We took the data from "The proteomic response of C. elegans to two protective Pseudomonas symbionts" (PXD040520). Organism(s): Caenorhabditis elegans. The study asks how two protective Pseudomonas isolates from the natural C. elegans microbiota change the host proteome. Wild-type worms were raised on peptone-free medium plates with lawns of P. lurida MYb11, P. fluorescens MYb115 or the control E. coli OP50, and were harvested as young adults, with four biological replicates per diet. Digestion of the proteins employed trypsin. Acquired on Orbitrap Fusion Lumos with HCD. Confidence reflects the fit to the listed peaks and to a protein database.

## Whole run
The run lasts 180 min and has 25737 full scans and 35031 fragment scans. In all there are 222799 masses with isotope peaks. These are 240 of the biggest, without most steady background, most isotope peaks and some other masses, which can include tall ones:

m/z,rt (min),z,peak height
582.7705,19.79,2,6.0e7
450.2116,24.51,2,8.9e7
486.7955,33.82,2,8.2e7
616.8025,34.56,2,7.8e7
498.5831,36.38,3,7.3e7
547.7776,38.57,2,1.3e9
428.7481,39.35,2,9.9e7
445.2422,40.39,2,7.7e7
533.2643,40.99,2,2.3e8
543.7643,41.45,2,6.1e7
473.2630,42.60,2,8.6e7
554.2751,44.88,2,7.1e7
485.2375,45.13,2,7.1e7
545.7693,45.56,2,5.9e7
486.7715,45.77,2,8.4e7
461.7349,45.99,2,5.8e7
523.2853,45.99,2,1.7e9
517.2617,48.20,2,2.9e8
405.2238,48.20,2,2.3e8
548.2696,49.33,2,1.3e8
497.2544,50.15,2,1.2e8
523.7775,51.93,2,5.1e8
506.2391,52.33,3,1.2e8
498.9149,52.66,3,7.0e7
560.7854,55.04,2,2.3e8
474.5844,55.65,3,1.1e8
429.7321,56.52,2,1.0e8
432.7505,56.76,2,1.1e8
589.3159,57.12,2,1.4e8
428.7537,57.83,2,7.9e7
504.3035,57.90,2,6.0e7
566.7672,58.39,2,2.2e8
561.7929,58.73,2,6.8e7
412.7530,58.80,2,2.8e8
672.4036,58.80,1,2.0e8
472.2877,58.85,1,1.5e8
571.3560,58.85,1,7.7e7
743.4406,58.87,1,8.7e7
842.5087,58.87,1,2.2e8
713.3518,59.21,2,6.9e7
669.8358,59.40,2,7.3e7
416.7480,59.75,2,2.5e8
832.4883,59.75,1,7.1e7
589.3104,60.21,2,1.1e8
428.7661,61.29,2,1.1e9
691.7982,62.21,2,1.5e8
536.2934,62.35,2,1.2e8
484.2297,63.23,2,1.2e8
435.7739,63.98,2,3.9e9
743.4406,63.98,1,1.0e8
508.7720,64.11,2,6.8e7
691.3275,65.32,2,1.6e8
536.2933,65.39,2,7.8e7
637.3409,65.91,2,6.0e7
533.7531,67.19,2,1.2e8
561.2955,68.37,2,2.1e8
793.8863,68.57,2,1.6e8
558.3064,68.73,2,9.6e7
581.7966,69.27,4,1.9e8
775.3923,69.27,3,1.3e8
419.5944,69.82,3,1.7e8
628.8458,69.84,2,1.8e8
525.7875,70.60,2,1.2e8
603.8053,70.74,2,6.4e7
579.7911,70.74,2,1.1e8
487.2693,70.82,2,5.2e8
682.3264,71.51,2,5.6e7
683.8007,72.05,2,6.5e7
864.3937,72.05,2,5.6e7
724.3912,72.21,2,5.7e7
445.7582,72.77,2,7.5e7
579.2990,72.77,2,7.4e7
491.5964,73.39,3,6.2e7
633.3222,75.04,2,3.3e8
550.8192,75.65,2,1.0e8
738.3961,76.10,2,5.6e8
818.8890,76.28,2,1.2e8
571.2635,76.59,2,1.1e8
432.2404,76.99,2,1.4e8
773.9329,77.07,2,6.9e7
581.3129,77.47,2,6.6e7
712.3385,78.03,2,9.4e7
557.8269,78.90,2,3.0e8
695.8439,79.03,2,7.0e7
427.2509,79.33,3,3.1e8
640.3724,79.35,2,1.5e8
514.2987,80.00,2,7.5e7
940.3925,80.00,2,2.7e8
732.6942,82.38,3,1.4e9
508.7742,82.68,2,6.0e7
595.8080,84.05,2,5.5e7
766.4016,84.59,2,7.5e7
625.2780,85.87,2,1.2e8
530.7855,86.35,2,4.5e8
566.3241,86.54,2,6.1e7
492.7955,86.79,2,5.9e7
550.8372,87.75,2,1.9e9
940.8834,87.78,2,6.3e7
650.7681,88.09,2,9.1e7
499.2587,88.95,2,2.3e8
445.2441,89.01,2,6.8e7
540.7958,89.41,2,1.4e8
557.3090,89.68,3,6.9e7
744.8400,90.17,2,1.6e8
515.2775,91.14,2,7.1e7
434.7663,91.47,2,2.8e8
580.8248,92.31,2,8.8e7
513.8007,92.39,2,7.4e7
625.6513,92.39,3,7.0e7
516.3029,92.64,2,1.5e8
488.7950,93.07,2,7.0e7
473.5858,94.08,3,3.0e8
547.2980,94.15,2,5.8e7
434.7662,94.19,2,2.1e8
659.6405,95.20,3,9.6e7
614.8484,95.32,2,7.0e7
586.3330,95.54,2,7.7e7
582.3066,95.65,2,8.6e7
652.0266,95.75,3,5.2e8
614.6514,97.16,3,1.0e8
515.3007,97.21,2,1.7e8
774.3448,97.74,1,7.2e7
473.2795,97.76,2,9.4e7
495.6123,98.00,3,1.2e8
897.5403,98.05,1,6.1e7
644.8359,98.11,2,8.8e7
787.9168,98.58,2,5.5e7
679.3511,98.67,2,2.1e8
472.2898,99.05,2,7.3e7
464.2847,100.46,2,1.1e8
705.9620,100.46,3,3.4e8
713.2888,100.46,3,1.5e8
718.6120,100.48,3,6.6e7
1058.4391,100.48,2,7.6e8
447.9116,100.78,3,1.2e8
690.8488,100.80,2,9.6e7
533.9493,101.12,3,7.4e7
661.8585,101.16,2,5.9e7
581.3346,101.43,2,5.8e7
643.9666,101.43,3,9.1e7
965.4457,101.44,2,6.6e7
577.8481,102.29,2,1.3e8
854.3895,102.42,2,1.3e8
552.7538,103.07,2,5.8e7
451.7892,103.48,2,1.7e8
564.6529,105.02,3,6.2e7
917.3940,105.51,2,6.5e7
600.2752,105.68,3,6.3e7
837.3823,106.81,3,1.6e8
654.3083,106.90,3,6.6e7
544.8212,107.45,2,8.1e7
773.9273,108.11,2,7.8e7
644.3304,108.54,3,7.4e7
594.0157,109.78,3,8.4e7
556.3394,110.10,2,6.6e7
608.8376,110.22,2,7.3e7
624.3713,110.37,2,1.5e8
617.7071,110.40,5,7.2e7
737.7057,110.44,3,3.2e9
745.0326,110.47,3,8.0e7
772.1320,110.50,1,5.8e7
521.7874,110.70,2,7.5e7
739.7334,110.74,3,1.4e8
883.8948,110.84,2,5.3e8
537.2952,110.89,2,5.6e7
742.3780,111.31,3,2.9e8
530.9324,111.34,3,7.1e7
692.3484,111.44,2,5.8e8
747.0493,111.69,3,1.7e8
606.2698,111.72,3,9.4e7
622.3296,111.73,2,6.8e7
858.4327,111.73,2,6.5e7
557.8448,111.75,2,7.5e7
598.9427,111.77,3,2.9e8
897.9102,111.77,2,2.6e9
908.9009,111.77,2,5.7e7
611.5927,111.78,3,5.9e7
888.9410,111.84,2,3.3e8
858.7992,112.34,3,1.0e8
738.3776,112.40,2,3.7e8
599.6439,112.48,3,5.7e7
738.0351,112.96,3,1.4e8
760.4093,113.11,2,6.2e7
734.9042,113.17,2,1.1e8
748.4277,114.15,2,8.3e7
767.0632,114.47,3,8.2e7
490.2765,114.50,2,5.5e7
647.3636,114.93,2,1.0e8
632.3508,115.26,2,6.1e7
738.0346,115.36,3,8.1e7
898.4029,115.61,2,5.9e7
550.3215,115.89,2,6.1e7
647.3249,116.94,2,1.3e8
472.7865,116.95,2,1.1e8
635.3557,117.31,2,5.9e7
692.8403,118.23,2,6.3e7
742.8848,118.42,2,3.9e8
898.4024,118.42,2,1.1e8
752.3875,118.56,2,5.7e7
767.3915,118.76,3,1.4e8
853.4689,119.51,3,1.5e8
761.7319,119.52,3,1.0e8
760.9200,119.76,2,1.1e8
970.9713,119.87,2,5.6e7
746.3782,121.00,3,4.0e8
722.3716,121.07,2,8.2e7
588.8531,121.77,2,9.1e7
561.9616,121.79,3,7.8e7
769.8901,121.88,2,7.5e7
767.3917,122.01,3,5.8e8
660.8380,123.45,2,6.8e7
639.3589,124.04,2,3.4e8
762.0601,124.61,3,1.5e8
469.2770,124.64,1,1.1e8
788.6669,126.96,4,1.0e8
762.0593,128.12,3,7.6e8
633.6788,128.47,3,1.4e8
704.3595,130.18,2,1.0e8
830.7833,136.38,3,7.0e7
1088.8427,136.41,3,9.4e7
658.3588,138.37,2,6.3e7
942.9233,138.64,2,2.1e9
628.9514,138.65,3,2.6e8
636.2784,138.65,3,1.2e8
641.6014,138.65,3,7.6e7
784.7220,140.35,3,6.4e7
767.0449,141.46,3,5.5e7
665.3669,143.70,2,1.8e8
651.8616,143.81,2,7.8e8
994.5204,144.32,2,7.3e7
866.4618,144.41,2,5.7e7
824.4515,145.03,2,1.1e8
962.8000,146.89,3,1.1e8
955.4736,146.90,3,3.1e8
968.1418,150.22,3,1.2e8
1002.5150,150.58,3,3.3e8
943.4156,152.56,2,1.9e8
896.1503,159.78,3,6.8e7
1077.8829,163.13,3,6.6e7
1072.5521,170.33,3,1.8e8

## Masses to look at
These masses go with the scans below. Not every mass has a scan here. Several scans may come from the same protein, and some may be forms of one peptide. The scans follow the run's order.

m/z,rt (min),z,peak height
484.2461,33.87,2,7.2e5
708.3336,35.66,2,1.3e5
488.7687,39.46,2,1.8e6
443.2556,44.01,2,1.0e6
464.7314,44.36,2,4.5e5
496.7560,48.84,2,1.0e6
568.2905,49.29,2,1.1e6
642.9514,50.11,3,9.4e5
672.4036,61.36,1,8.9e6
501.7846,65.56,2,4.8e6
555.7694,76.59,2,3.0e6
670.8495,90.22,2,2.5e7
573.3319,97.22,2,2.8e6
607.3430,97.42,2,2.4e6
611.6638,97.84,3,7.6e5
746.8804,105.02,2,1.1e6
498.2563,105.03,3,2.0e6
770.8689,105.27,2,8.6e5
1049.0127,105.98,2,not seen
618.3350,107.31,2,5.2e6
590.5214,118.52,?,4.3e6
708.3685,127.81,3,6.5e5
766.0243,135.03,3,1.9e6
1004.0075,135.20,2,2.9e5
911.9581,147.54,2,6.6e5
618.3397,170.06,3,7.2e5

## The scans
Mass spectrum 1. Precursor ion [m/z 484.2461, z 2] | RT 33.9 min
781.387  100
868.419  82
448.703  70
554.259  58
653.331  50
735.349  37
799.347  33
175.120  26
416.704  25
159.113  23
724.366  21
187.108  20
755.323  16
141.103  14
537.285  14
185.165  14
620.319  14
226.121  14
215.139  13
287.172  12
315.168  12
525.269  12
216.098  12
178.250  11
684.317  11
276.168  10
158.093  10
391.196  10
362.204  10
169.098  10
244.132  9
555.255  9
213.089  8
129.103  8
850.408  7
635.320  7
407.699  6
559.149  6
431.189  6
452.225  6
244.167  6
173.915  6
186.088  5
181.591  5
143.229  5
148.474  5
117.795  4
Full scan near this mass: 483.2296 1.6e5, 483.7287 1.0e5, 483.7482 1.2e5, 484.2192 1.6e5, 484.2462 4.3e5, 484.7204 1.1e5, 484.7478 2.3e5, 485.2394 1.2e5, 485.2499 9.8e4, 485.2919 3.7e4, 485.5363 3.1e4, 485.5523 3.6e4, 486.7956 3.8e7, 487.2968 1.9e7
Top hit: VSGAVYTDR, very strong, 99%
Source protein: Sphingosine-1-phosphate lyase (spl-1, Q9Y194)
Ions assigned:
781.387  100 [y7]
868.419  82 [y8]
448.703  70 [?]
554.259  58 [y4]
653.331  50 [y5]
735.349  37 [?]
799.347  33 [?]
175.120  26 [y1]
416.704  25 [?]
159.113  23 [a2]
724.366  21 [y6]
187.108  20 [b2]
755.323  16 [?]
141.103  14 [?]
537.285  14 [?]
185.165  14 [?]
620.319  14 [?]
226.121  14 [b3-H2O]
215.139  13 [?]
287.172  12 [a4]
315.168  12 [b4]
525.269  12 [?]
216.098  12 [int(SGA)]
178.250  11 [?]
684.317  11 [?]
276.168  10 [?]
158.093  10 [y1-NH3]
391.196  10 [y3]
362.204  10 [?]
169.098  10 [b2-H2O]
244.132  9 [b3]
555.255  9 [?]
213.089  8 [?]
129.103  8 [?]
850.408  7 [y8-H2O]
635.320  7 [y5-H2O]
407.699  6 [?]
559.149  6 [?]
431.189  6 [?]
452.225  6 [?]
244.167  6 [?]
173.915  6 [?]
186.088  5 [?]
181.591  5 [?]
143.229  5 [?]
148.474  5 [?]
117.795  4 [?]

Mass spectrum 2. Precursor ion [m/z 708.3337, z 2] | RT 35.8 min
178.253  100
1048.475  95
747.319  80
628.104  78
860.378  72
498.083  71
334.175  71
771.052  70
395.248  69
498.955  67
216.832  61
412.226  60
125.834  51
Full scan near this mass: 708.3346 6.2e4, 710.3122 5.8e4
Top hit: NPGVTSISC[Carbamidomethyl]DTHK, moderate, 70%
Source protein: Sphingosine-1-phosphate lyase (spl-1, Q9Y194), if the peptide is right
Ions assigned:
178.253  100 [?]
1048.475  95 [y9]
747.319  80 [y6]
628.104  78 [?]
860.378  72 [y7]
498.083  71 [?]
334.175  71 [?]
771.052  70 [?]
395.248  69 [?]
498.955  67 [?]
216.832  61 [?]
412.226  60 [?]
125.834  51 [?]

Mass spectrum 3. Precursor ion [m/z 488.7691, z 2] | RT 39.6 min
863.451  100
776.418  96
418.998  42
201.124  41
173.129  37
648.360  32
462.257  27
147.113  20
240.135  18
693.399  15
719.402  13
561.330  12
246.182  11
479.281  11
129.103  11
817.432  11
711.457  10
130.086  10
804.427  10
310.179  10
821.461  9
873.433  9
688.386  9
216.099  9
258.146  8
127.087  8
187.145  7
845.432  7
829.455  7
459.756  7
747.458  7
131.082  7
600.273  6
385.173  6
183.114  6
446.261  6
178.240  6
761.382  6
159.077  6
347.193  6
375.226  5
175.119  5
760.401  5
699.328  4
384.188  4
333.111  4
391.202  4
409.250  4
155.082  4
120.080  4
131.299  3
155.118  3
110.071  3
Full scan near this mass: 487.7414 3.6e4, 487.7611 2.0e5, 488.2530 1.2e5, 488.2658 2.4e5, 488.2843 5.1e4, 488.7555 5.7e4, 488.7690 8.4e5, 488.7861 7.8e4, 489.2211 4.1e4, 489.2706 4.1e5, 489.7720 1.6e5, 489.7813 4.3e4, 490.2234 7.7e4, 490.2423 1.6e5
Top hit: LSGASVSEVK, very strong, 99%
Source protein: Actin-interacting protein 1 (unc-78, Q11176)
Ions assigned:
863.451  100 [y9]
776.418  96 [y8]
418.998  42 [?]
201.124  41 [b2]
173.129  37 [a2]
648.360  32 [y6]
462.257  27 [y4]
147.113  20 [y1]
240.135  18 [b3-H2O]
693.399  15 [?]
719.402  13 [y7]
561.330  12 [y5]
246.182  11 [y2]
479.281  11 [?]
129.103  11 [y1-H2O]
817.432  11 [?]
711.457  10 [?]
130.086  10 [y1-NH3]
804.427  10 [?]
310.179  10 [?]
821.461  9 [?]
873.433  9 [?]
688.386  9 [?]
216.099  9 [int(SGA)]
258.146  8 [b3]
127.087  8 [?]
187.145  7 [?]
845.432  7 [y9-H2O]
829.455  7 [?]
459.756  7 [?]
747.458  7 [?]
131.082  7 [int(AS-CO)]
600.273  6 [?]
385.173  6 [?]
183.114  6 [b2-H2O]
446.261  6 [?]
178.240  6 [?]
761.382  6 [?]
159.077  6 [int(AS)]
347.193  6 [?]
375.226  5 [y3]
175.119  5 [?]
760.401  5 [?]
699.328  4 [?]
384.188  4 [?]
333.111  4 [?]
391.202  4 [?]
409.250  4 [?]
155.082  4 [?]
120.080  4 [?]
131.299  3 [?]
155.118  3 [?]
110.071  3 [?]

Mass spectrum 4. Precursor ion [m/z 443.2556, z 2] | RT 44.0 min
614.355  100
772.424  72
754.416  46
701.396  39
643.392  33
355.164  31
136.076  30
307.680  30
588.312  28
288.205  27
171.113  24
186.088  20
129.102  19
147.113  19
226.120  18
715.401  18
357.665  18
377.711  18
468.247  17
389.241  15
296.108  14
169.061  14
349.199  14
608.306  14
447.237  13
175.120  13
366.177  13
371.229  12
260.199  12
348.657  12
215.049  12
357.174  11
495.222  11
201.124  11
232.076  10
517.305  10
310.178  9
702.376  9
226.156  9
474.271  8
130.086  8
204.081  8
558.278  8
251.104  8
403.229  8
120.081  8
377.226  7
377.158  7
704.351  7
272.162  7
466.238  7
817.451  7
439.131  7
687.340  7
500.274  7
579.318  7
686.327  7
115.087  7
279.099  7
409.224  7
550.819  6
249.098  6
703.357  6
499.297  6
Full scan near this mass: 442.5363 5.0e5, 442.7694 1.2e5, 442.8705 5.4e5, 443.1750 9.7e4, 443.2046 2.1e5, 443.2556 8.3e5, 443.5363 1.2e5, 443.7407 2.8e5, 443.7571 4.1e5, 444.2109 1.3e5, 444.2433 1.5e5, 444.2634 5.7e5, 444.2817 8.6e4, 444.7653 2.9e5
Top hit: IGTPQELK, very strong, 99%
Source protein: Probable ATP-citrate synthase (acly-1, P53585)
Ions assigned:
614.355  100 [y5]
772.424  72 [y7]
754.416  46 [y7-H2O]
701.396  39 [?]
643.392  33 [?]
355.164  31 [int(PQE)]
136.076  30 [?]
307.680  30 [y5++]
588.312  28 [?]
288.205  27 [?]
171.113  24 [b2]
186.088  20 [?]
129.102  19 [y1-H2O]
147.113  19 [y1]
226.120  18 [int(PQ)]
715.401  18 [y6]
357.665  18 [?]
377.711  18 [y7-H2O++]
468.247  17 [int(PQEL)]
389.241  15 [y3]
296.108  14 [?]
169.061  14 [?]
349.199  14 [y6-H2O++]
608.306  14 [b6-H2O]
447.237  13 [?]
175.120  13 [?]
366.177  13 [?]
371.229  12 [y3-H2O]
260.199  12 [y2]
348.657  12 [?]
215.049  12 [?]
357.174  11 [?]
495.222  11 [?]
201.124  11 [?]
232.076  10 [?]
517.305  10 [y4]
310.178  9 [?]
702.376  9 [?]
226.156  9 [?]
474.271  8 [?]
130.086  8 [y1-NH3]
204.081  8 [?]
558.278  8 [?]
251.104  8 [?]
403.229  8 [?]
120.081  8 [?]
377.226  7 [?]
377.158  7 [?]
704.351  7 [?]
272.162  7 [b3]
466.238  7 [?]
817.451  7 [?]
439.131  7 [?]
687.340  7 [?]
500.274  7 [y4-NH3]
579.318  7 [?]
686.327  7 [?]
115.087  7 [?]
279.099  7 [?]
409.224  7 [?]
550.819  6 [?]
249.098  6 [?]
703.357  6 [?]
499.297  6 [?]

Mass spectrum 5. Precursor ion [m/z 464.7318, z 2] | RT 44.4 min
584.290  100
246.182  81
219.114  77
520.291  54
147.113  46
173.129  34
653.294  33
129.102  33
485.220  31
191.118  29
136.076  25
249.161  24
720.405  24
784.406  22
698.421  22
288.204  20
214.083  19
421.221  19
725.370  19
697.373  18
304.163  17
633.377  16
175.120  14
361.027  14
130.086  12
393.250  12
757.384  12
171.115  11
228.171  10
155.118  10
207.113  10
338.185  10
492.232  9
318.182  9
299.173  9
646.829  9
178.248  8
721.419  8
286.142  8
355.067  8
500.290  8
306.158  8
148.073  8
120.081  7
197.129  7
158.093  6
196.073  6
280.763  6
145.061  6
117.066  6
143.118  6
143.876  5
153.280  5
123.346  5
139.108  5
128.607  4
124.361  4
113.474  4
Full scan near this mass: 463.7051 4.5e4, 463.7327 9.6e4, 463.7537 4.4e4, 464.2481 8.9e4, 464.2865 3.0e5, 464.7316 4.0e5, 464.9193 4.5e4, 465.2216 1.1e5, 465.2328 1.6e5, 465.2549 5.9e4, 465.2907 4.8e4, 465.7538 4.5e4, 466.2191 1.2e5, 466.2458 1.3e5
Top hit: GSSIVM[Oxidation]YR, very strong, 99%
Source protein: Sphingosine-1-phosphate lyase (spl-1, Q9Y194)
Ions assigned:
584.290  100 [y4]
246.182  81 [?]
219.114  77 [?]
520.291  54 [y4-CH4SO]
147.113  46 [?]
173.129  34 [?]
653.294  33 [?]
129.102  33 [?]
485.220  31 [y3]
191.118  29 [?]
136.076  25 [immonium Y]
249.161  24 [?]
720.405  24 [y6-CH4SO]
784.406  22 [y6]
698.421  22 [?]
288.204  20 [?]
214.083  19 [b3-H2O]
421.221  19 [y3-CH4SO]
725.370  19 [?]
697.373  18 [y5]
304.163  17 [?]
633.377  16 [y5-CH4SO]
175.120  14 [y1]
361.027  14 [?]
130.086  12 [?]
393.250  12 [?]
757.384  12 [?]
171.115  11 [?]
228.171  10 [?]
155.118  10 [?]
207.113  10 [?]
338.185  10 [y2]
492.232  9 [?]
318.182  9 [?]
299.173  9 [?]
646.829  9 [?]
178.248  8 [?]
721.419  8 [?]
286.142  8 [?]
355.067  8 [?]
500.290  8 [?]
306.158  8 [?]
148.073  8 [?]
120.081  7 [?]
197.129  7 [?]
158.093  6 [y1-NH3]
196.073  6 [?]
280.763  6 [?]
145.061  6 [b2]
117.066  6 [a2]
143.118  6 [?]
143.876  5 [?]
153.280  5 [?]
123.346  5 [?]
139.108  5 [?]
128.607  4 [?]
124.361  4 [?]
113.474  4 [?]

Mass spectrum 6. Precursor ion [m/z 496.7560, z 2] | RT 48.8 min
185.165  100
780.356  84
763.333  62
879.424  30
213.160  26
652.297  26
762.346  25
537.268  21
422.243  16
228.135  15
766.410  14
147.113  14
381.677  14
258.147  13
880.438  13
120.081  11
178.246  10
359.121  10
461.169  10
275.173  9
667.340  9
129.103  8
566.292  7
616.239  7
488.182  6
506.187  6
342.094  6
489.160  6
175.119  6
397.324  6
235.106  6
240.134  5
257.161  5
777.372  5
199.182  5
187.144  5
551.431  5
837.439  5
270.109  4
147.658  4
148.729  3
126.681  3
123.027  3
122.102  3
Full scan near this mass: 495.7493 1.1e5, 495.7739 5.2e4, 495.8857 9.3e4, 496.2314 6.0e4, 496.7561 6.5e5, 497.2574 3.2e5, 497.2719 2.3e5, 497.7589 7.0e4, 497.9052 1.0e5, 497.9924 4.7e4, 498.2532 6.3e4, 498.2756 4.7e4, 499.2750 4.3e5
Top hit: LVQDDFQK, very strong, 99%
Source protein: Transmembrane protein 120 homolog (tmem-120, O76687)
Ions assigned:
185.165  100 [a2]
780.356  84 [y6]
763.333  62 [y6-NH3]
879.424  30 [y7]
213.160  26 [b2]
652.297  26 [y5]
762.346  25 [y6-H2O]
537.268  21 [y4]
422.243  16 [y3]
228.135  15 [int(VQ)]
766.410  14 [?]
147.113  14 [y1]
381.677  14 [y6-H2O++]
258.147  13 [y2-NH3]
880.438  13 [?]
120.081  11 [immonium F]
178.246  10 [?]
359.121  10 [int(QDD)]
461.169  10 [?]
275.173  9 [y2]
667.340  9 [?]
129.103  8 [y1-H2O]
566.292  7 [?]
616.239  7 [?]
488.182  6 [?]
506.187  6 [int(QDDF)]
342.094  6 [?]
489.160  6 [?]
175.119  6 [?]
397.324  6 [?]
235.106  6 [?]
240.134  5 [?]
257.161  5 [y2-H2O]
777.372  5 [?]
199.182  5 [?]
187.144  5 [?]
551.431  5 [?]
837.439  5 [?]
270.109  4 [?]
147.658  4 [?]
148.729  3 [?]
126.681  3 [?]
123.027  3 [?]
122.102  3 [?]

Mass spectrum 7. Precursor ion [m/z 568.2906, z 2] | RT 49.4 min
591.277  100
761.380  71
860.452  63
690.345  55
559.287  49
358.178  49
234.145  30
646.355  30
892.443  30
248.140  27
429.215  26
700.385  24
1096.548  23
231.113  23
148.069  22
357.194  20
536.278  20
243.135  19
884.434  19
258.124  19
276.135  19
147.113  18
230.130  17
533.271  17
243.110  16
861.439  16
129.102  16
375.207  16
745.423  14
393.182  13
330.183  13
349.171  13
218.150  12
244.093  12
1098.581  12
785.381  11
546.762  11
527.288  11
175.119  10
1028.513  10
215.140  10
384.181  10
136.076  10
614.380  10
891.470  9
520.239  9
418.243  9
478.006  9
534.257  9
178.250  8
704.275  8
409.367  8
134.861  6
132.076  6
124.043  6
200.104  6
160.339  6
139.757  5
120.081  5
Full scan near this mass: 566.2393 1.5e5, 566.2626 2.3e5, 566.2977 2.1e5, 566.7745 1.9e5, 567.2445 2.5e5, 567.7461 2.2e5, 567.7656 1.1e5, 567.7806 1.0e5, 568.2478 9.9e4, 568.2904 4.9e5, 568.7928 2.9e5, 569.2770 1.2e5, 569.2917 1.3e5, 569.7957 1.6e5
Top hit: QFVAVGGQDSK, very strong, 99%
Source protein: Actin-interacting protein 1 (unc-78, Q11176)
Ions assigned:
591.277  100 [y6]
761.380  71 [y8]
860.452  63 [y9]
690.345  55 [y7]
559.287  49 [precursor-H2O++]
358.178  49 [b3-NH3]
234.145  30 [y2]
646.355  30 [?]
892.443  30 [?]
248.140  27 [a2]
429.215  26 [b4-NH3]
700.385  24 [?]
1096.548  23 [?]
231.113  23 [?]
148.069  22 [?]
357.194  20 [b3-H2O]
536.278  20 [?]
243.135  19 [?]
884.434  19 [b9-H2O]
258.124  19 [b2-H2O]
276.135  19 [b2]
147.113  18 [y1]
230.130  17 [?]
533.271  17 [?]
243.110  16 [int(GGQ)]
861.439  16 [?]
129.102  16 [y1-H2O]
375.207  16 [b3]
745.423  14 [?]
393.182  13 [?]
330.183  13 [?]
349.171  13 [y3]
218.150  12 [?]
244.093  12 [int(QD)]
1098.581  12 [?]
785.381  11 [?]
546.762  11 [?]
527.288  11 [?]
175.119  10 [?]
1028.513  10 [?]
215.140  10 [?]
384.181  10 [?]
136.076  10 [?]
614.380  10 [?]
891.470  9 [?]
520.239  9 [?]
418.243  9 [?]
478.006  9 [?]
534.257  9 [y5]
178.250  8 [?]
704.275  8 [?]
409.367  8 [?]
134.861  6 [?]
132.076  6 [?]
124.043  6 [?]
200.104  6 [?]
160.339  6 [?]
139.757  5 [?]
120.081  5 [immonium F]

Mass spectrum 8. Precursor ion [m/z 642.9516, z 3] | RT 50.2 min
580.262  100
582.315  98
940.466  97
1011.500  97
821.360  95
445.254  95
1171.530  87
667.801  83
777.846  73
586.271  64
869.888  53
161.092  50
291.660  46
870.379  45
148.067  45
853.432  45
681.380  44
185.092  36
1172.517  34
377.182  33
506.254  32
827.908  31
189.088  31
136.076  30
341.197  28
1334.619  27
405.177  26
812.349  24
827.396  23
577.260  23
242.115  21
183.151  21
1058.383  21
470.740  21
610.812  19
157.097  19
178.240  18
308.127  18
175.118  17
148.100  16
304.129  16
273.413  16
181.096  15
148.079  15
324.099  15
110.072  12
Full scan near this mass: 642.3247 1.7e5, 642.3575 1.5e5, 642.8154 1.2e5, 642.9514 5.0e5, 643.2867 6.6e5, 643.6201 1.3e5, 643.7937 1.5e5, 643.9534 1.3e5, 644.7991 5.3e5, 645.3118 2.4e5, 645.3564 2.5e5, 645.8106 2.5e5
Top hit: TSPSGYYC[Carbamidomethyl]ASGDVHGNVR, very strong, 99%
Source protein: Actin-interacting protein 1 (unc-78, Q11176)
Ions assigned:
580.262  100 [y16+++]
582.315  98 [y5]
940.466  97 [y9]
1011.500  97 [y10]
821.360  95 [y15++]
445.254  95 [y4]
1171.530  87 [y11]
667.801  83 [y12++]
777.846  73 [y14++]
586.271  64 [y11++]
869.888  53 [y16++]
161.092  50 [a2]
291.660  46 [y5++]
870.379  45 [?]
148.067  45 [?]
853.432  45 [y8]
681.380  44 [y6]
185.092  36 [int(SP)]
1172.517  34 [?]
377.182  33 [?]
506.254  32 [y10++]
827.908  31 [?]
189.088  31 [b2]
136.076  30 [immonium Y]
341.197  28 [y6++]
1334.619  27 [?]
405.177  26 [int(PSGY)]
812.349  24 [y15-H2O++]
827.396  23 [?]
577.260  23 [y11-H2O++]
242.115  21 [int(PSG)]
183.151  21 [?]
1058.383  21 [?]
470.740  21 [y9++]
610.812  19 [?]
157.097  19 [int(SP-CO)]
178.240  18 [?]
308.127  18 [int(SGY)]
175.118  17 [y1]
148.100  16 [?]
304.129  16 [?]
273.413  16 [?]
181.096  15 [?]
148.079  15 [?]
324.099  15 [?]
110.072  12 [immonium H]

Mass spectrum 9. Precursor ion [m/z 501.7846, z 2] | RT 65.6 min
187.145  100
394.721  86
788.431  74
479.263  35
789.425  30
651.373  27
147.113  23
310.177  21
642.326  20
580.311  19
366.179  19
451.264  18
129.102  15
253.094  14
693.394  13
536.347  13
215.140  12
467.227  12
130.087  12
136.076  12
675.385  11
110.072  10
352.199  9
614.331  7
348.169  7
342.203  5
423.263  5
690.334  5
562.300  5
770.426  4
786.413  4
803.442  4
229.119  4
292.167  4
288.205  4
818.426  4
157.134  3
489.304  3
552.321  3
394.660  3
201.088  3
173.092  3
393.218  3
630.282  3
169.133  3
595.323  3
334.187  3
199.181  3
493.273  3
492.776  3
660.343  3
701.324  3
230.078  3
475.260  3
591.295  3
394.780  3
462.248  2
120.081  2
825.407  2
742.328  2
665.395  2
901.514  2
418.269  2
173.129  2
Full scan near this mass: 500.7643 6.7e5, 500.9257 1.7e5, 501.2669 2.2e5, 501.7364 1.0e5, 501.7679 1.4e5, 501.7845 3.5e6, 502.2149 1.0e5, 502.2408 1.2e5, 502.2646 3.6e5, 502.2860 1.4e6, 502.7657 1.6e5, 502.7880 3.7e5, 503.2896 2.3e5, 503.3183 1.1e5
Top hit: TIHDLLYK, very strong, 99%
Source protein: Large ribosomal subunit protein uL30 (rpl-7, O01802)
Ions assigned:
187.145  100 [a2]
394.721  86 [y6++]
788.431  74 [y6]
479.263  35 [int(IHDL)]
789.425  30 [?]
651.373  27 [y5]
147.113  23 [y1]
310.177  21 [y2]
642.326  20 [?]
580.311  19 [b5]
366.179  19 [int(IHD)]
451.264  18 [y7++]
129.102  15 [y1-H2O]
253.094  14 [int(HD)]
693.394  13 [b6]
536.347  13 [y4]
215.140  12 [b2]
467.227  12 [b4]
130.087  12 [y1-NH3]
136.076  12 [immonium Y]
675.385  11 [b6-H2O]
110.072  10 [immonium H]
352.199  9 [b3]
614.331  7 [?]
348.169  7 [?]
342.203  5 [int(DLL)]
423.263  5 [y3]
690.334  5 [?]
562.300  5 [b5-H2O]
770.426  4 [y6-H2O]
786.413  4 [?]
803.442  4 [?]
229.119  4 [int(DL)]
292.167  4 [y2-H2O]
288.205  4 [?]
818.426  4 [?]
157.134  3 [?]
489.304  3 [?]
552.321  3 [?]
394.660  3 [?]
201.088  3 [?]
173.092  3 [?]
393.218  3 [?]
630.282  3 [?]
169.133  3 [?]
595.323  3 [?]
334.187  3 [b3-H2O]
199.181  3 [?]
493.273  3 [precursor-NH3++]
492.776  3 [precursor-H2O++]
660.343  3 [?]
701.324  3 [?]
230.078  3 [?]
475.260  3 [?]
591.295  3 [?]
394.780  3 [?]
462.248  2 [?]
120.081  2 [?]
825.407  2 [?]
742.328  2 [?]
665.395  2 [a6]
901.514  2 [y7]
418.269  2 [?]
173.129  2 [?]

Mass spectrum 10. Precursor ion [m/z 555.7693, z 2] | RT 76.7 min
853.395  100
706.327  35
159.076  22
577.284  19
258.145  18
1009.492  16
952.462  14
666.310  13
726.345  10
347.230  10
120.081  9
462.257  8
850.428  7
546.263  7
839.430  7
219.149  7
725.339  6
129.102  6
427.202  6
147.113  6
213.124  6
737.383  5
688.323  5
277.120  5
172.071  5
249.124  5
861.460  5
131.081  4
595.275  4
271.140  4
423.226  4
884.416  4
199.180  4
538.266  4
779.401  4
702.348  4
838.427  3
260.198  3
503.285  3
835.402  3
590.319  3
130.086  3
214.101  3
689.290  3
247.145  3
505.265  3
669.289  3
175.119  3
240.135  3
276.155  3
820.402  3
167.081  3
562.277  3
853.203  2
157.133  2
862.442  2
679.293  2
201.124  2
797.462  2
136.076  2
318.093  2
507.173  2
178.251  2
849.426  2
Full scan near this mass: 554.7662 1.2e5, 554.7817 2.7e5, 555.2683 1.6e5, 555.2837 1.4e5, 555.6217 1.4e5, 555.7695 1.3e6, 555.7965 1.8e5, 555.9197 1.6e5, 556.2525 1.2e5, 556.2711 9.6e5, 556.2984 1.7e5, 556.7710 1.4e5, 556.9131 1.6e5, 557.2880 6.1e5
Top hit: TGVFEDDSLK, very strong, 99%
Source protein: Actin-interacting protein 1 (unc-78, Q11176)
Ions assigned:
853.395  100 [y7]
706.327  35 [y6]
159.076  22 [b2]
577.284  19 [y5]
258.145  18 [b3]
1009.492  16 [y9]
952.462  14 [y8]
666.310  13 [?]
726.345  10 [?]
347.230  10 [y3]
120.081  9 [immonium F]
462.257  8 [y4]
850.428  7 [?]
546.263  7 [?]
839.430  7 [?]
219.149  7 [int(VF-CO)]
725.339  6 [?]
129.102  6 [y1-H2O]
427.202  6 [y7++]
147.113  6 [y1]
213.124  6 [?]
737.383  5 [?]
688.323  5 [y6-H2O]
277.120  5 [int(FE)]
172.071  5 [?]
249.124  5 [int(FE-CO)]
861.460  5 [?]
131.081  4 [a2]
595.275  4 [?]
271.140  4 [?]
423.226  4 [?]
884.416  4 [?]
199.180  4 [?]
538.266  4 [?]
779.401  4 [?]
702.348  4 [?]
838.427  3 [?]
260.198  3 [y2]
503.285  3 [?]
835.402  3 [?]
590.319  3 [?]
130.086  3 [y1-NH3]
214.101  3 [?]
689.290  3 [?]
247.145  3 [int(VF)]
505.265  3 [?]
669.289  3 [?]
175.119  3 [?]
240.135  3 [b3-H2O]
276.155  3 [?]
820.402  3 [?]
167.081  3 [?]
562.277  3 [?]
853.203  2 [?]
157.133  2 [?]
862.442  2 [?]
679.293  2 [?]
201.124  2 [int(SL)]
797.462  2 [?]
136.076  2 [?]
318.093  2 [int(DDS)]
507.173  2 [int(FEDD)]
178.251  2 [?]
849.426  2 [?]
Probably mixed in: GNVLYC[Carbamidomethyl]LNR [z=2] - b2 172.07, y1 175.12, b3 271.14, y4 562.28, y5 725.34, b7 820.40, y6 838.43

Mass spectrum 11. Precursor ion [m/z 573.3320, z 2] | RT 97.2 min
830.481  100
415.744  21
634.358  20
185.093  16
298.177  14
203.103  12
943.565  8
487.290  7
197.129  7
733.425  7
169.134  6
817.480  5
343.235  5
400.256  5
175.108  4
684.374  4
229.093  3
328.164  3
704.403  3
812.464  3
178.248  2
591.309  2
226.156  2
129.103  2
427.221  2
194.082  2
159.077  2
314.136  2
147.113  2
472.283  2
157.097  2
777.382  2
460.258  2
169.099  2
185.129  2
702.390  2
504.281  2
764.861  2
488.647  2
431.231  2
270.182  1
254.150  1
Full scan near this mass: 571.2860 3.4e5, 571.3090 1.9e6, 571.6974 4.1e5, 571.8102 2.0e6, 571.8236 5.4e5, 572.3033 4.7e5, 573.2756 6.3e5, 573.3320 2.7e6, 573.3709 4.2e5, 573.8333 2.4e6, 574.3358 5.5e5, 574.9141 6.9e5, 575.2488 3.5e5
Top hit: TTIPVFSGPVK, very strong, 99%
Source protein: Actin-interacting protein 1 (unc-78, Q11176)
Ions assigned:
830.481  100 [y8]
415.744  21 [y8++]
634.358  20 [y6]
185.093  16 [b2-H2O]
298.177  14 [b3-H2O]
203.103  12 [b2]
943.565  8 [y9]
487.290  7 [y5]
197.129  7 [int(PV)]
733.425  7 [y7]
169.134  6 [int(PV-CO)]
817.480  5 [?]
343.235  5 [y3]
400.256  5 [y4]
175.108  4 [a2]
684.374  4 [?]
229.093  3 [?]
328.164  3 [?]
704.403  3 [?]
812.464  3 [y8-H2O]
178.248  2 [?]
591.309  2 [?]
226.156  2 [?]
129.103  2 [y1-H2O]
427.221  2 [?]
194.082  2 [?]
159.077  2 [?]
314.136  2 [?]
147.113  2 [y1]
472.283  2 [y9++]
157.097  2 [?]
777.382  2 [?]
460.258  2 [?]
169.099  2 [?]
185.129  2 [?]
702.390  2 [?]
504.281  2 [?]
764.861  2 [?]
488.647  2 [?]
431.231  2 [int(PVFS)]
270.182  1 [?]
254.150  1 [int(GPV)]

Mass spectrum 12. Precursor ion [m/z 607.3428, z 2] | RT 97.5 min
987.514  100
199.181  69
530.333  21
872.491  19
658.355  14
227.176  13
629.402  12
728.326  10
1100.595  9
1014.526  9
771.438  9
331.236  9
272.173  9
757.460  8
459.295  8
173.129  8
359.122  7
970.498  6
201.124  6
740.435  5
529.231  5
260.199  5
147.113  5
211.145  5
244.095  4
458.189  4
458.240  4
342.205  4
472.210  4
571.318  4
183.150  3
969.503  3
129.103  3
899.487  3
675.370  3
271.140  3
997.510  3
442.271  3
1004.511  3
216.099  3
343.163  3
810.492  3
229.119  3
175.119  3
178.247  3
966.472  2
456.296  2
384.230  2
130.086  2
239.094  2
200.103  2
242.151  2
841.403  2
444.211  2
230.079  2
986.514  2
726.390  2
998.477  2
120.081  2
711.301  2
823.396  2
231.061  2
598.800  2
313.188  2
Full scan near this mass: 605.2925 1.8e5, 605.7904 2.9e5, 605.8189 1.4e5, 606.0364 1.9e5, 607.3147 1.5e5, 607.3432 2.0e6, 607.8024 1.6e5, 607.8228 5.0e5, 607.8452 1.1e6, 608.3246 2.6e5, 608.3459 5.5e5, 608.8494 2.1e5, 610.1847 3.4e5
Top hit: LIDDQVAQALK, very strong, 99%
Source protein: Isocitrate dehydrogenase [NADP] (idh-2, O17643)
Ions assigned:
987.514  100 [y9]
199.181  69 [a2]
530.333  21 [y5]
872.491  19 [y8]
658.355  14 [?]
227.176  13 [b2]
629.402  12 [y6]
728.326  10 [?]
1100.595  9 [y10]
1014.526  9 [?]
771.438  9 [?]
331.236  9 [y3]
272.173  9 [?]
757.460  8 [y7]
459.295  8 [y4]
173.129  8 [?]
359.122  7 [int(DDQ)]
970.498  6 [y9-NH3]
201.124  6 [int(ID-CO)]
740.435  5 [y7-NH3]
529.231  5 [?]
260.199  5 [y2]
147.113  5 [y1]
211.145  5 [?]
244.095  4 [int(DQ)]
458.189  4 [int(DDQV)]
458.240  4 [?]
342.205  4 [b3]
472.210  4 [?]
571.318  4 [?]
183.150  3 [?]
969.503  3 [y9-H2O]
129.103  3 [y1-H2O]
899.487  3 [?]
675.370  3 [?]
271.140  3 [int(AQA)]
997.510  3 [?]
442.271  3 [y4-NH3]
1004.511  3 [?]
216.099  3 [int(DQ-CO)]
343.163  3 [int(DQV)]
810.492  3 [?]
229.119  3 [int(ID)]
175.119  3 [?]
178.247  3 [?]
966.472  2 [?]
456.296  2 [?]
384.230  2 [?]
130.086  2 [y1-NH3]
239.094  2 [?]
200.103  2 [int(AQ)]
242.151  2 [?]
841.403  2 [?]
444.211  2 [?]
230.079  2 [?]
986.514  2 [?]
726.390  2 [?]
998.477  2 [?]
120.081  2 [?]
711.301  2 [?]
823.396  2 [?]
231.061  2 [int(DD)]
598.800  2 [?]
313.188  2 [int(QAL)]

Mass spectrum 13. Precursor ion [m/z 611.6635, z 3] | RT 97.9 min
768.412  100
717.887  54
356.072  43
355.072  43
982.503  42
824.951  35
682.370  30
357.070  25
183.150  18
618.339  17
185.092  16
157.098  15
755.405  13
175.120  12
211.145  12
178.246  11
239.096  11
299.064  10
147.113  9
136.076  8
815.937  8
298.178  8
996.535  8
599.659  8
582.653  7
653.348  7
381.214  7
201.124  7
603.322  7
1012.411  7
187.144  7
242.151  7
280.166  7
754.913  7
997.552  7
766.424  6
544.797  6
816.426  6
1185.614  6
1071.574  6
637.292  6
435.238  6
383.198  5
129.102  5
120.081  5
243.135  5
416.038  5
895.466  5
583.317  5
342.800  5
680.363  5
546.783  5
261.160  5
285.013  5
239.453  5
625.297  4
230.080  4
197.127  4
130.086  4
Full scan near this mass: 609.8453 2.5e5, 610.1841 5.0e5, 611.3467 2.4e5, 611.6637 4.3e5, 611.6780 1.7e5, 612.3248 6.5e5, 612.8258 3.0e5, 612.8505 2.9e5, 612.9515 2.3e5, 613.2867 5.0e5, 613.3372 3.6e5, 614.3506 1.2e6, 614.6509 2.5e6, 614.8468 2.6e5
Top hit: SPLTAQFFSQNRPIAR, strong, 90%
Source protein: Calpain clp-4 (clp-4, Q8IAA9)
Ions assigned:
768.412  100 [y13++]
717.887  54 [y12++]
356.072  43 [?]
355.072  43 [?]
982.503  42 [?]
824.951  35 [y14++]
682.370  30 [y11++]
357.070  25 [?]
183.150  18 [int(PL-CO)]
618.339  17 [y10++]
185.092  16 [b2]
157.098  15 [a2]
755.405  13 [?]
175.120  12 [y1]
211.145  12 [int(PL)]
178.246  11 [?]
239.096  11 [?]
299.064  10 [?]
147.113  9 [?]
136.076  8 [?]
815.937  8 [?]
298.178  8 [b3]
996.535  8 [?]
599.659  8 [?]
582.653  7 [y15+++]
653.348  7 [?]
381.214  7 [b4-H2O]
201.124  7 [?]
603.322  7 [?]
1012.411  7 [?]
187.144  7 [?]
242.151  7 [?]
280.166  7 [b3-H2O]
754.913  7 [?]
997.552  7 [?]
766.424  6 [?]
544.797  6 [?]
816.426  6 [?]
1185.614  6 [?]
1071.574  6 [y9-NH3]
637.292  6 [?]
435.238  6 [?]
383.198  5 [?]
129.102  5 [?]
120.081  5 [immonium F]
243.135  5 [?]
416.038  5 [?]
895.466  5 [?]
583.317  5 [?]
342.800  5 [?]
680.363  5 [?]
546.783  5 [?]
261.160  5 [?]
285.013  5 [?]
239.453  5 [?]
625.297  4 [?]
230.080  4 [?]
197.127  4 [?]
130.086  4 [?]

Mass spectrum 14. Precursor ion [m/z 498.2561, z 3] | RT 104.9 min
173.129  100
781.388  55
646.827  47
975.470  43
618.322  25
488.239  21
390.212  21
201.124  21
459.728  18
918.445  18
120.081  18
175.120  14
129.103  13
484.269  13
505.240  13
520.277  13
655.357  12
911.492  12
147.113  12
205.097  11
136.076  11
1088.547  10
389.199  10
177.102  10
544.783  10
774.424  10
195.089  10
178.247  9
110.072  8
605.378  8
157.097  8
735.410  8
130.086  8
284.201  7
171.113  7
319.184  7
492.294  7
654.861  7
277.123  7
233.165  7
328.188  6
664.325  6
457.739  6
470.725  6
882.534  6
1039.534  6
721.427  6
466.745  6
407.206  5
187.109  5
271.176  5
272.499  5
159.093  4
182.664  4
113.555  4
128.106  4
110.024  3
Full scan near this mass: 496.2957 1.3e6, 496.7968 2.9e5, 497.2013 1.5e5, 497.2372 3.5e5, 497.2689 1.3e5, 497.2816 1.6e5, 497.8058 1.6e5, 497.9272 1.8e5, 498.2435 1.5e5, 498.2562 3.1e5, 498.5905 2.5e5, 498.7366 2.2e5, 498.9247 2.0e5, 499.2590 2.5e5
Top hit: SIGFIGHYLDQSR, very strong, 99%
Source protein: Probable ATP-citrate synthase (acly-1, P53585)
Ions assigned:
173.129  100 [a2]
781.388  55 [y6]
646.827  47 [y11++]
975.470  43 [y8]
618.322  25 [y5]
488.239  21 [y8++]
390.212  21 [y3]
201.124  21 [b2]
459.728  18 [y7++]
918.445  18 [y7]
120.081  18 [immonium F]
175.120  14 [y1]
129.103  13 [?]
484.269  13 [?]
505.240  13 [y4]
520.277  13 [?]
655.357  12 [?]
911.492  12 [?]
147.113  12 [?]
205.097  11 [int(GF)]
136.076  11 [immonium Y]
1088.547  10 [y9]
389.199  10 [?]
177.102  10 [int(GF-CO)]
544.783  10 [y9++]
774.424  10 [?]
195.089  10 [int(GH)]
178.247  9 [?]
110.072  8 [immonium H]
605.378  8 [?]
157.097  8 [?]
735.410  8 [?]
130.086  8 [?]
284.201  7 [?]
171.113  7 [int(IG)]
319.184  7 [?]
492.294  7 [?]
654.861  7 [?]
277.123  7 [?]
233.165  7 [?]
328.188  6 [?]
664.325  6 [?]
457.739  6 [?]
470.725  6 [?]
882.534  6 [?]
1039.534  6 [?]
721.427  6 [?]
466.745  6 [?]
407.206  5 [?]
187.109  5 [?]
271.176  5 [?]
272.499  5 [?]
159.093  4 [?]
182.664  4 [?]
113.555  4 [?]
128.106  4 [?]
110.024  3 [?]

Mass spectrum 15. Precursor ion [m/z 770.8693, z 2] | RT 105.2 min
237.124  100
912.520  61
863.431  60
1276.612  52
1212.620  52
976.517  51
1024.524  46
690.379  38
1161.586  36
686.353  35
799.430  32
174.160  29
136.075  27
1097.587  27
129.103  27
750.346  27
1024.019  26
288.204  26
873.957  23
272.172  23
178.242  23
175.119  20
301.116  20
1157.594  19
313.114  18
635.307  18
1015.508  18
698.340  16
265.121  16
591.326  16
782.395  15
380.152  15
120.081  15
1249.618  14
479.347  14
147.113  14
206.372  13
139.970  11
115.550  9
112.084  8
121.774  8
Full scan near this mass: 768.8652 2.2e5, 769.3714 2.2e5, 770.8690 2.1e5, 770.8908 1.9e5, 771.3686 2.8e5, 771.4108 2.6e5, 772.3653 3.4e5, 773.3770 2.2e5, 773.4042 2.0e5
Top hit: TYDGQLLDM[Oxidation]AELR, very strong, 99%
Source protein: Ribosome production factor 2 homolog (Y54E10A.10, Q9N3F0)
Ions assigned:
237.124  100 [a2]
912.520  61 [y8-CH4SO]
863.431  60 [y7]
1276.612  52 [y11]
1212.620  52 [y11-CH4SO]
976.517  51 [y8]
1024.524  46 [?]
690.379  38 [?]
1161.586  36 [y10]
686.353  35 [y6-CH4SO]
799.430  32 [y7-CH4SO]
174.160  29 [?]
136.075  27 [immonium Y]
1097.587  27 [?]
129.103  27 [?]
750.346  27 [y6]
1024.019  26 [?]
288.204  26 [y2]
873.957  23 [?]
272.172  23 [?]
178.242  23 [?]
175.119  20 [y1]
301.116  20 [int(DGQ)]
1157.594  19 [?]
313.114  18 [?]
635.307  18 [y5]
1015.508  18 [?]
698.340  16 [?]
265.121  16 [b2]
591.326  16 [?]
782.395  15 [?]
380.152  15 [b3]
120.081  15 [?]
1249.618  14 [?]
479.347  14 [?]
147.113  14 [?]
206.372  13 [?]
139.970  11 [?]
115.550  9 [?]
112.084  8 [?]
121.774  8 [?]

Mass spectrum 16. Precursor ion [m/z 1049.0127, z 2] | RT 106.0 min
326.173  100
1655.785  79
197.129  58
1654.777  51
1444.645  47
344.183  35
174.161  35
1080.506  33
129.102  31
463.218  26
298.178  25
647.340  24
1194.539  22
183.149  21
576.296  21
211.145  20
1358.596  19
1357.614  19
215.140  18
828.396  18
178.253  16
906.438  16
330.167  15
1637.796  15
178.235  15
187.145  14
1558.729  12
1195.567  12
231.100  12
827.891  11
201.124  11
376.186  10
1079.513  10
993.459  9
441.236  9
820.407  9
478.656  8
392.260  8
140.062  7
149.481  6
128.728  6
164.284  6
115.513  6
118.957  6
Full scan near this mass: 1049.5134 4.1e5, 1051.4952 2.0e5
Top hit: LTEVPISYNSSC[Carbamidomethyl]VALSNDK, very strong, 99%
Source protein: Actin-interacting protein 1 (unc-78, Q11176)
Ions assigned:
326.173  100 [b3-H2O]
1655.785  79 [y15 13C]
197.129  58 [b2-H2O]
1654.777  51 [y15]
1444.645  47 [y13]
344.183  35 [b3]
174.161  35 [?]
1080.506  33 [y10]
129.102  31 [y1-H2O]
463.218  26 [y4]
298.178  25 [int(PIS)]
647.340  24 [y6]
1194.539  22 [y11]
183.149  21 [int(PI-CO)]
576.296  21 [y5]
211.145  20 [int(PI)]
1358.596  19 [?]
1357.614  19 [y12]
215.140  18 [b2]
828.396  18 [y15++ 13C]
178.253  16 [?]
906.438  16 [y8]
330.167  15 [int(TEV)]
1637.796  15 [?]
178.235  15 [?]
187.145  14 [a2]
1558.729  12 [?]
1195.567  12 [?]
231.100  12 [int(TE)]
827.891  11 [y15++]
201.124  11 [int(IS)]
376.186  10 [y3]
1079.513  10 [?]
993.459  9 [y9]
441.236  9 [?]
820.407  9 [?]
478.656  8 [?]
392.260  8 [?]
140.062  7 [?]
149.481  6 [?]
128.728  6 [?]
164.284  6 [?]
115.513  6 [?]
118.957  6 [?]

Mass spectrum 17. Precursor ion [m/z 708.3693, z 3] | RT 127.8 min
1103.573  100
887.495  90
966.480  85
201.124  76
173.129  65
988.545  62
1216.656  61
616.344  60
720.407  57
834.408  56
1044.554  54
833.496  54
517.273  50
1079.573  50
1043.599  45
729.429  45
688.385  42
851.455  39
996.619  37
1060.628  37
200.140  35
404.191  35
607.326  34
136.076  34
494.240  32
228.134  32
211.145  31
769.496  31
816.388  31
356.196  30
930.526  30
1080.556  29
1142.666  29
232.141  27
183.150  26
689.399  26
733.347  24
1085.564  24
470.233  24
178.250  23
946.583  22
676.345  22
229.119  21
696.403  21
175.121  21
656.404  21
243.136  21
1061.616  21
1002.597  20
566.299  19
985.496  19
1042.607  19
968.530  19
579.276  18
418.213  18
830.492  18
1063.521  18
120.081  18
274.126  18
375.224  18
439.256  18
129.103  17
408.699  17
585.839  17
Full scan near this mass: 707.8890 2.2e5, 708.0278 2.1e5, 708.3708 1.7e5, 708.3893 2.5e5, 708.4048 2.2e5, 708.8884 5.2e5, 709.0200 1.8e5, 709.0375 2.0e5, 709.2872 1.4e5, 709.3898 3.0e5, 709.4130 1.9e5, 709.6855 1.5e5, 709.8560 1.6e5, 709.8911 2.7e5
Top hit: KEFAQETPLLDYALEVEK, strong, 90%
Source protein: a variant or close relative of Probable ATP-citrate synthase (acly-1, P53585)
Ions assigned:
1103.573  100 [?]
887.495  90 [?]
966.480  85 [y8]
201.124  76 [?]
173.129  65 [?]
988.545  62 [?]
1216.656  61 [?]
616.344  60 [?]
720.407  57 [?]
834.408  56 [b7]
1044.554  54 [b9]
833.496  54 [?]
517.273  50 [?]
1079.573  50 [y9]
1043.599  45 [?]
729.429  45 [?]
688.385  42 [y6]
851.455  39 [y7]
996.619  37 [?]
1060.628  37 [?]
200.140  35 [?]
404.191  35 [?]
607.326  34 [?]
136.076  34 [immonium Y]
494.240  32 [?]
228.134  32 [?]
211.145  31 [?]
769.496  31 [?]
816.388  31 [b7-H2O]
356.196  30 [?]
930.526  30 [?]
1080.556  29 [?]
1142.666  29 [?]
232.141  27 [?]
183.150  26 [?]
689.399  26 [?]
733.347  24 [b6]
1085.564  24 [?]
470.233  24 [?]
178.250  23 [?]
946.583  22 [?]
676.345  22 [?]
229.119  21 [?]
696.403  21 [?]
175.121  21 [?]
656.404  21 [?]
243.136  21 [?]
1061.616  21 [?]
1002.597  20 [?]
566.299  19 [?]
985.496  19 [?]
1042.607  19 [?]
968.530  19 [?]
579.276  18 [?]
418.213  18 [?]
830.492  18 [?]
1063.521  18 [?]
120.081  18 [immonium F]
274.126  18 [?]
375.224  18 [y3]
439.256  18 [int(PLLD)]
129.103  17 [y1-H2O]
408.699  17 [b7-H2O++]
585.839  17 [?]
Probably mixed in: NLQNLLILTAM[Oxidation]R [z=2] - y1 175.12, b2 228.13, b3 356.20, y4 494.24, y5 607.33, b6 696.40, y6 720.41, y7 833.50, y8 946.58, y9 1060.63

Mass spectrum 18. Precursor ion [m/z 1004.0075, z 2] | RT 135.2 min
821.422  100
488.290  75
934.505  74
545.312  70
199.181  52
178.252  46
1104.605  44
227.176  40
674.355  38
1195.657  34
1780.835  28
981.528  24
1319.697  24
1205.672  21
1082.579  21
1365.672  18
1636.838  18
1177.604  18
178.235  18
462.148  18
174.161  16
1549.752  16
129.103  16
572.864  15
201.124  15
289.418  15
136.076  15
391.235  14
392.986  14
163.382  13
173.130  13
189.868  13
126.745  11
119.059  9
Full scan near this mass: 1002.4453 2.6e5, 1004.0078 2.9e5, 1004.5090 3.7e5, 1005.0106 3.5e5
Top hit: IISGSDDNTVAIFEGPPFK, very strong, 99%
Source protein: Actin-interacting protein 1 (unc-78, Q11176)
Ions assigned:
821.422  100 [y7]
488.290  75 [y4]
934.505  74 [y8]
545.312  70 [y5]
199.181  52 [a2]
178.252  46 [?]
1104.605  44 [y10]
227.176  40 [b2]
674.355  38 [y6]
1195.657  34 [?]
1780.835  28 [y17]
981.528  24 [?]
1319.697  24 [y12]
1205.672  21 [y11]
1082.579  21 [?]
1365.672  18 [?]
1636.838  18 [?]
1177.604  18 [?]
178.235  18 [?]
462.148  18 [?]
174.161  16 [?]
1549.752  16 [y14]
129.103  16 [y1-H2O]
572.864  15 [?]
201.124  15 [int(IS)]
289.418  15 [?]
136.076  15 [?]
391.235  14 [y3]
392.986  14 [?]
163.382  13 [?]
173.130  13 [int(IS-CO)]
189.868  13 [?]
126.745  11 [?]
119.059  9 [?]

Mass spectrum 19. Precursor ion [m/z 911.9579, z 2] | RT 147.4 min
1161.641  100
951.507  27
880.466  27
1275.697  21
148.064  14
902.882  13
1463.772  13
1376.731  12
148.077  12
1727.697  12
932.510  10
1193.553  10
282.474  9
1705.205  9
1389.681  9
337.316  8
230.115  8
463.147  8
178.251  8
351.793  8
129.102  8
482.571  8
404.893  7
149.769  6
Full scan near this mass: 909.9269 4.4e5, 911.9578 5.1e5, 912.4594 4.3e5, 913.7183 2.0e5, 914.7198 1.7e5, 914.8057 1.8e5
Top hit: GNSTSTNPIASIFAWTR, strong, 90%
Source protein: Isocitrate dehydrogenase [NADP] (idh-2, O17643)
Ions assigned:
1161.641  100 [y10]
951.507  27 [y8]
880.466  27 [y7]
1275.697  21 [y11]
148.064  14 [?]
902.882  13 [?]
1463.772  13 [y13]
1376.731  12 [y12]
148.077  12 [?]
1727.697  12 [?]
932.510  10 [?]
1193.553  10 [?]
282.474  9 [?]
1705.205  9 [?]
1389.681  9 [?]
337.316  8 [?]
230.115  8 [?]
463.147  8 [?]
178.251  8 [?]
351.793  8 [?]
129.102  8 [?]
482.571  8 [?]
404.893  7 [?]
149.769  6 [?]

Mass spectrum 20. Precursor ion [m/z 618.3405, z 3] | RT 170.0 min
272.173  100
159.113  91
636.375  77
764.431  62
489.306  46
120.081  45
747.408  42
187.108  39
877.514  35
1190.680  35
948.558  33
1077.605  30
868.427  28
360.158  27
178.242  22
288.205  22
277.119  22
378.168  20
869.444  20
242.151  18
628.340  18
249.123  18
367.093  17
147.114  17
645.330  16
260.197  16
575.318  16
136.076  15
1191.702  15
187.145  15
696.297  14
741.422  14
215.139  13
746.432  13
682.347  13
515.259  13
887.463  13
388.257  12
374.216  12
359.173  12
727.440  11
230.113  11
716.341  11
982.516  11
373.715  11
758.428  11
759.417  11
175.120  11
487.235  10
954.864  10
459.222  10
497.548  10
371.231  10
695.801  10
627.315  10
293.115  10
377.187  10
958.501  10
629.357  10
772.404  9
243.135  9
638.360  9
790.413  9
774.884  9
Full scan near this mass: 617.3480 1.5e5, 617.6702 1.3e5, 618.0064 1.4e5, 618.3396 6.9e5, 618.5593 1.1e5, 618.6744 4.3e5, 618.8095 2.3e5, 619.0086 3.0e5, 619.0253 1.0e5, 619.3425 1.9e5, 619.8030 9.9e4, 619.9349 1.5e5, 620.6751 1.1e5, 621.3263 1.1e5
Top hit: SVFETVLEALQFTQIK, very strong, 99%
Source protein: a variant or close relative of Probable ATP-citrate synthase (acly-1, P53585)
Ions assigned:
272.173  100 [?]
159.113  91 [a2]
636.375  77 [y5]
764.431  62 [y6]
489.306  46 [y4]
120.081  45 [immonium F]
747.408  42 [y6-NH3]
187.108  39 [b2]
877.514  35 [y7]
1190.680  35 [y10]
948.558  33 [y8]
1077.605  30 [y9]
868.427  28 [?]
360.158  27 [int(FET-H2O)]
178.242  22 [?]
288.205  22 [?]
277.119  22 [int(FE)]
378.168  20 [int(FET)]
869.444  20 [?]
242.151  18 [int(LQ)]
628.340  18 [?]
249.123  18 [int(FT)]
367.093  17 [?]
147.114  17 [y1]
645.330  16 [b6-H2O]
260.197  16 [y2]
575.318  16 [?]
136.076  15 [?]
1191.702  15 [?]
187.145  15 [?]
696.297  14 [?]
741.422  14 [?]
215.139  13 [int(LE-CO)]
746.432  13 [?]
682.347  13 [?]
515.259  13 [?]
887.463  13 [b8-H2O]
388.257  12 [y3]
374.216  12 [?]
359.173  12 [?]
727.440  11 [?]
230.113  11 [int(TQ)]
716.341  11 [?]
982.516  11 [?]
373.715  11 [y6-H2O++]
758.428  11 [?]
759.417  11 [?]
175.120  11 [?]
487.235  10 [?]
954.864  10 [?]
459.222  10 [?]
497.548  10 [?]
371.231  10 [y3-NH3]
695.801  10 [?]
627.315  10 [?]
293.115  10 [?]
377.187  10 [?]
958.501  10 [b9-H2O]
629.357  10 [?]
772.404  9 [?]
243.135  9 [int(LE)]
638.360  9 [?]
790.413  9 [?]
774.884  9 [?]

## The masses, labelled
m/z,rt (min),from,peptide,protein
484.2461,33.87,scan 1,VSGAVYTDR,spl-1
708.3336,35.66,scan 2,NPGVTSISC[Carbamidomethyl]DTHK (uncertain),"spl-1, if the peptide is right"
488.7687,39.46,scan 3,LSGASVSEVK,unc-78
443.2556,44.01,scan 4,IGTPQELK,acly-1
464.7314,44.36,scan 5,GSSIVM[Oxidation]YR,spl-1
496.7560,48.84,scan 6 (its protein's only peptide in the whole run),LVQDDFQK,tmem-120 (rests on one peptide)
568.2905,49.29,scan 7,QFVAVGGQDSK,unc-78
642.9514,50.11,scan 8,TSPSGYYC[Carbamidomethyl]ASGDVHGNVR,unc-78
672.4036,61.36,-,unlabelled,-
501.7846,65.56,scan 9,TIHDLLYK,rpl-7
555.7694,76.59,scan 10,TGVFEDDSLK,unc-78
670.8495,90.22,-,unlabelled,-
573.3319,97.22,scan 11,TTIPVFSGPVK,unc-78
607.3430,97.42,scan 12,LIDDQVAQALK,idh-2
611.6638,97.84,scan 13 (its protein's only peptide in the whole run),SPLTAQFFSQNRPIAR,clp-4 (rests on one peptide)
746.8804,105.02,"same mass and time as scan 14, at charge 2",SIGFIGHYLDQSR,acly-1
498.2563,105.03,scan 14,SIGFIGHYLDQSR,acly-1
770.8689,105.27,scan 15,TYDGQLLDM[Oxidation]AELR,Y54E10A.10
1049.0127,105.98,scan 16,LTEVPISYNSSC[Carbamidomethyl]VALSNDK,unc-78
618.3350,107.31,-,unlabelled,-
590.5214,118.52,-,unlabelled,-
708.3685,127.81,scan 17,KEFAQETPLLDYALEVEK,a variant or close relative of acly-1
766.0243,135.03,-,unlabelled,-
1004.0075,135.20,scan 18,IISGSDDNTVAIFEGPPFK,unc-78
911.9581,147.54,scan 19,GNSTSTNPIASIFAWTR,idh-2
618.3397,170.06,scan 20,SVFETVLEALQFTQIK,a variant or close relative of acly-1

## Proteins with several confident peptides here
- Scans 1 and 5: 2 peptides of Sphingosine-1-phosphate lyase (spl-1, Q9Y194). These scans cover residues 139-147 and 354-361 of its 552 residues. Scan 2 may belong here too.
- Scans 3, 7, 8, 10, 11, 16 and 18: 7 peptides of Actin-interacting protein 1 (unc-78, Q11176). These scans cover residues 67-84, 97-107, 163-181, 225-234, 442-471 and 477-486 of its 611 residues.
- Scans 4, 14, 17 and 20: 4 peptides of Probable ATP-citrate synthase (acly-1, P53585) or of its close relatives.
- Scans 12 and 19: 2 peptides of Isocitrate dehydrogenase [NADP] (idh-2, O17643). These scans cover residues 272-282 and 344-360 of its 435 residues.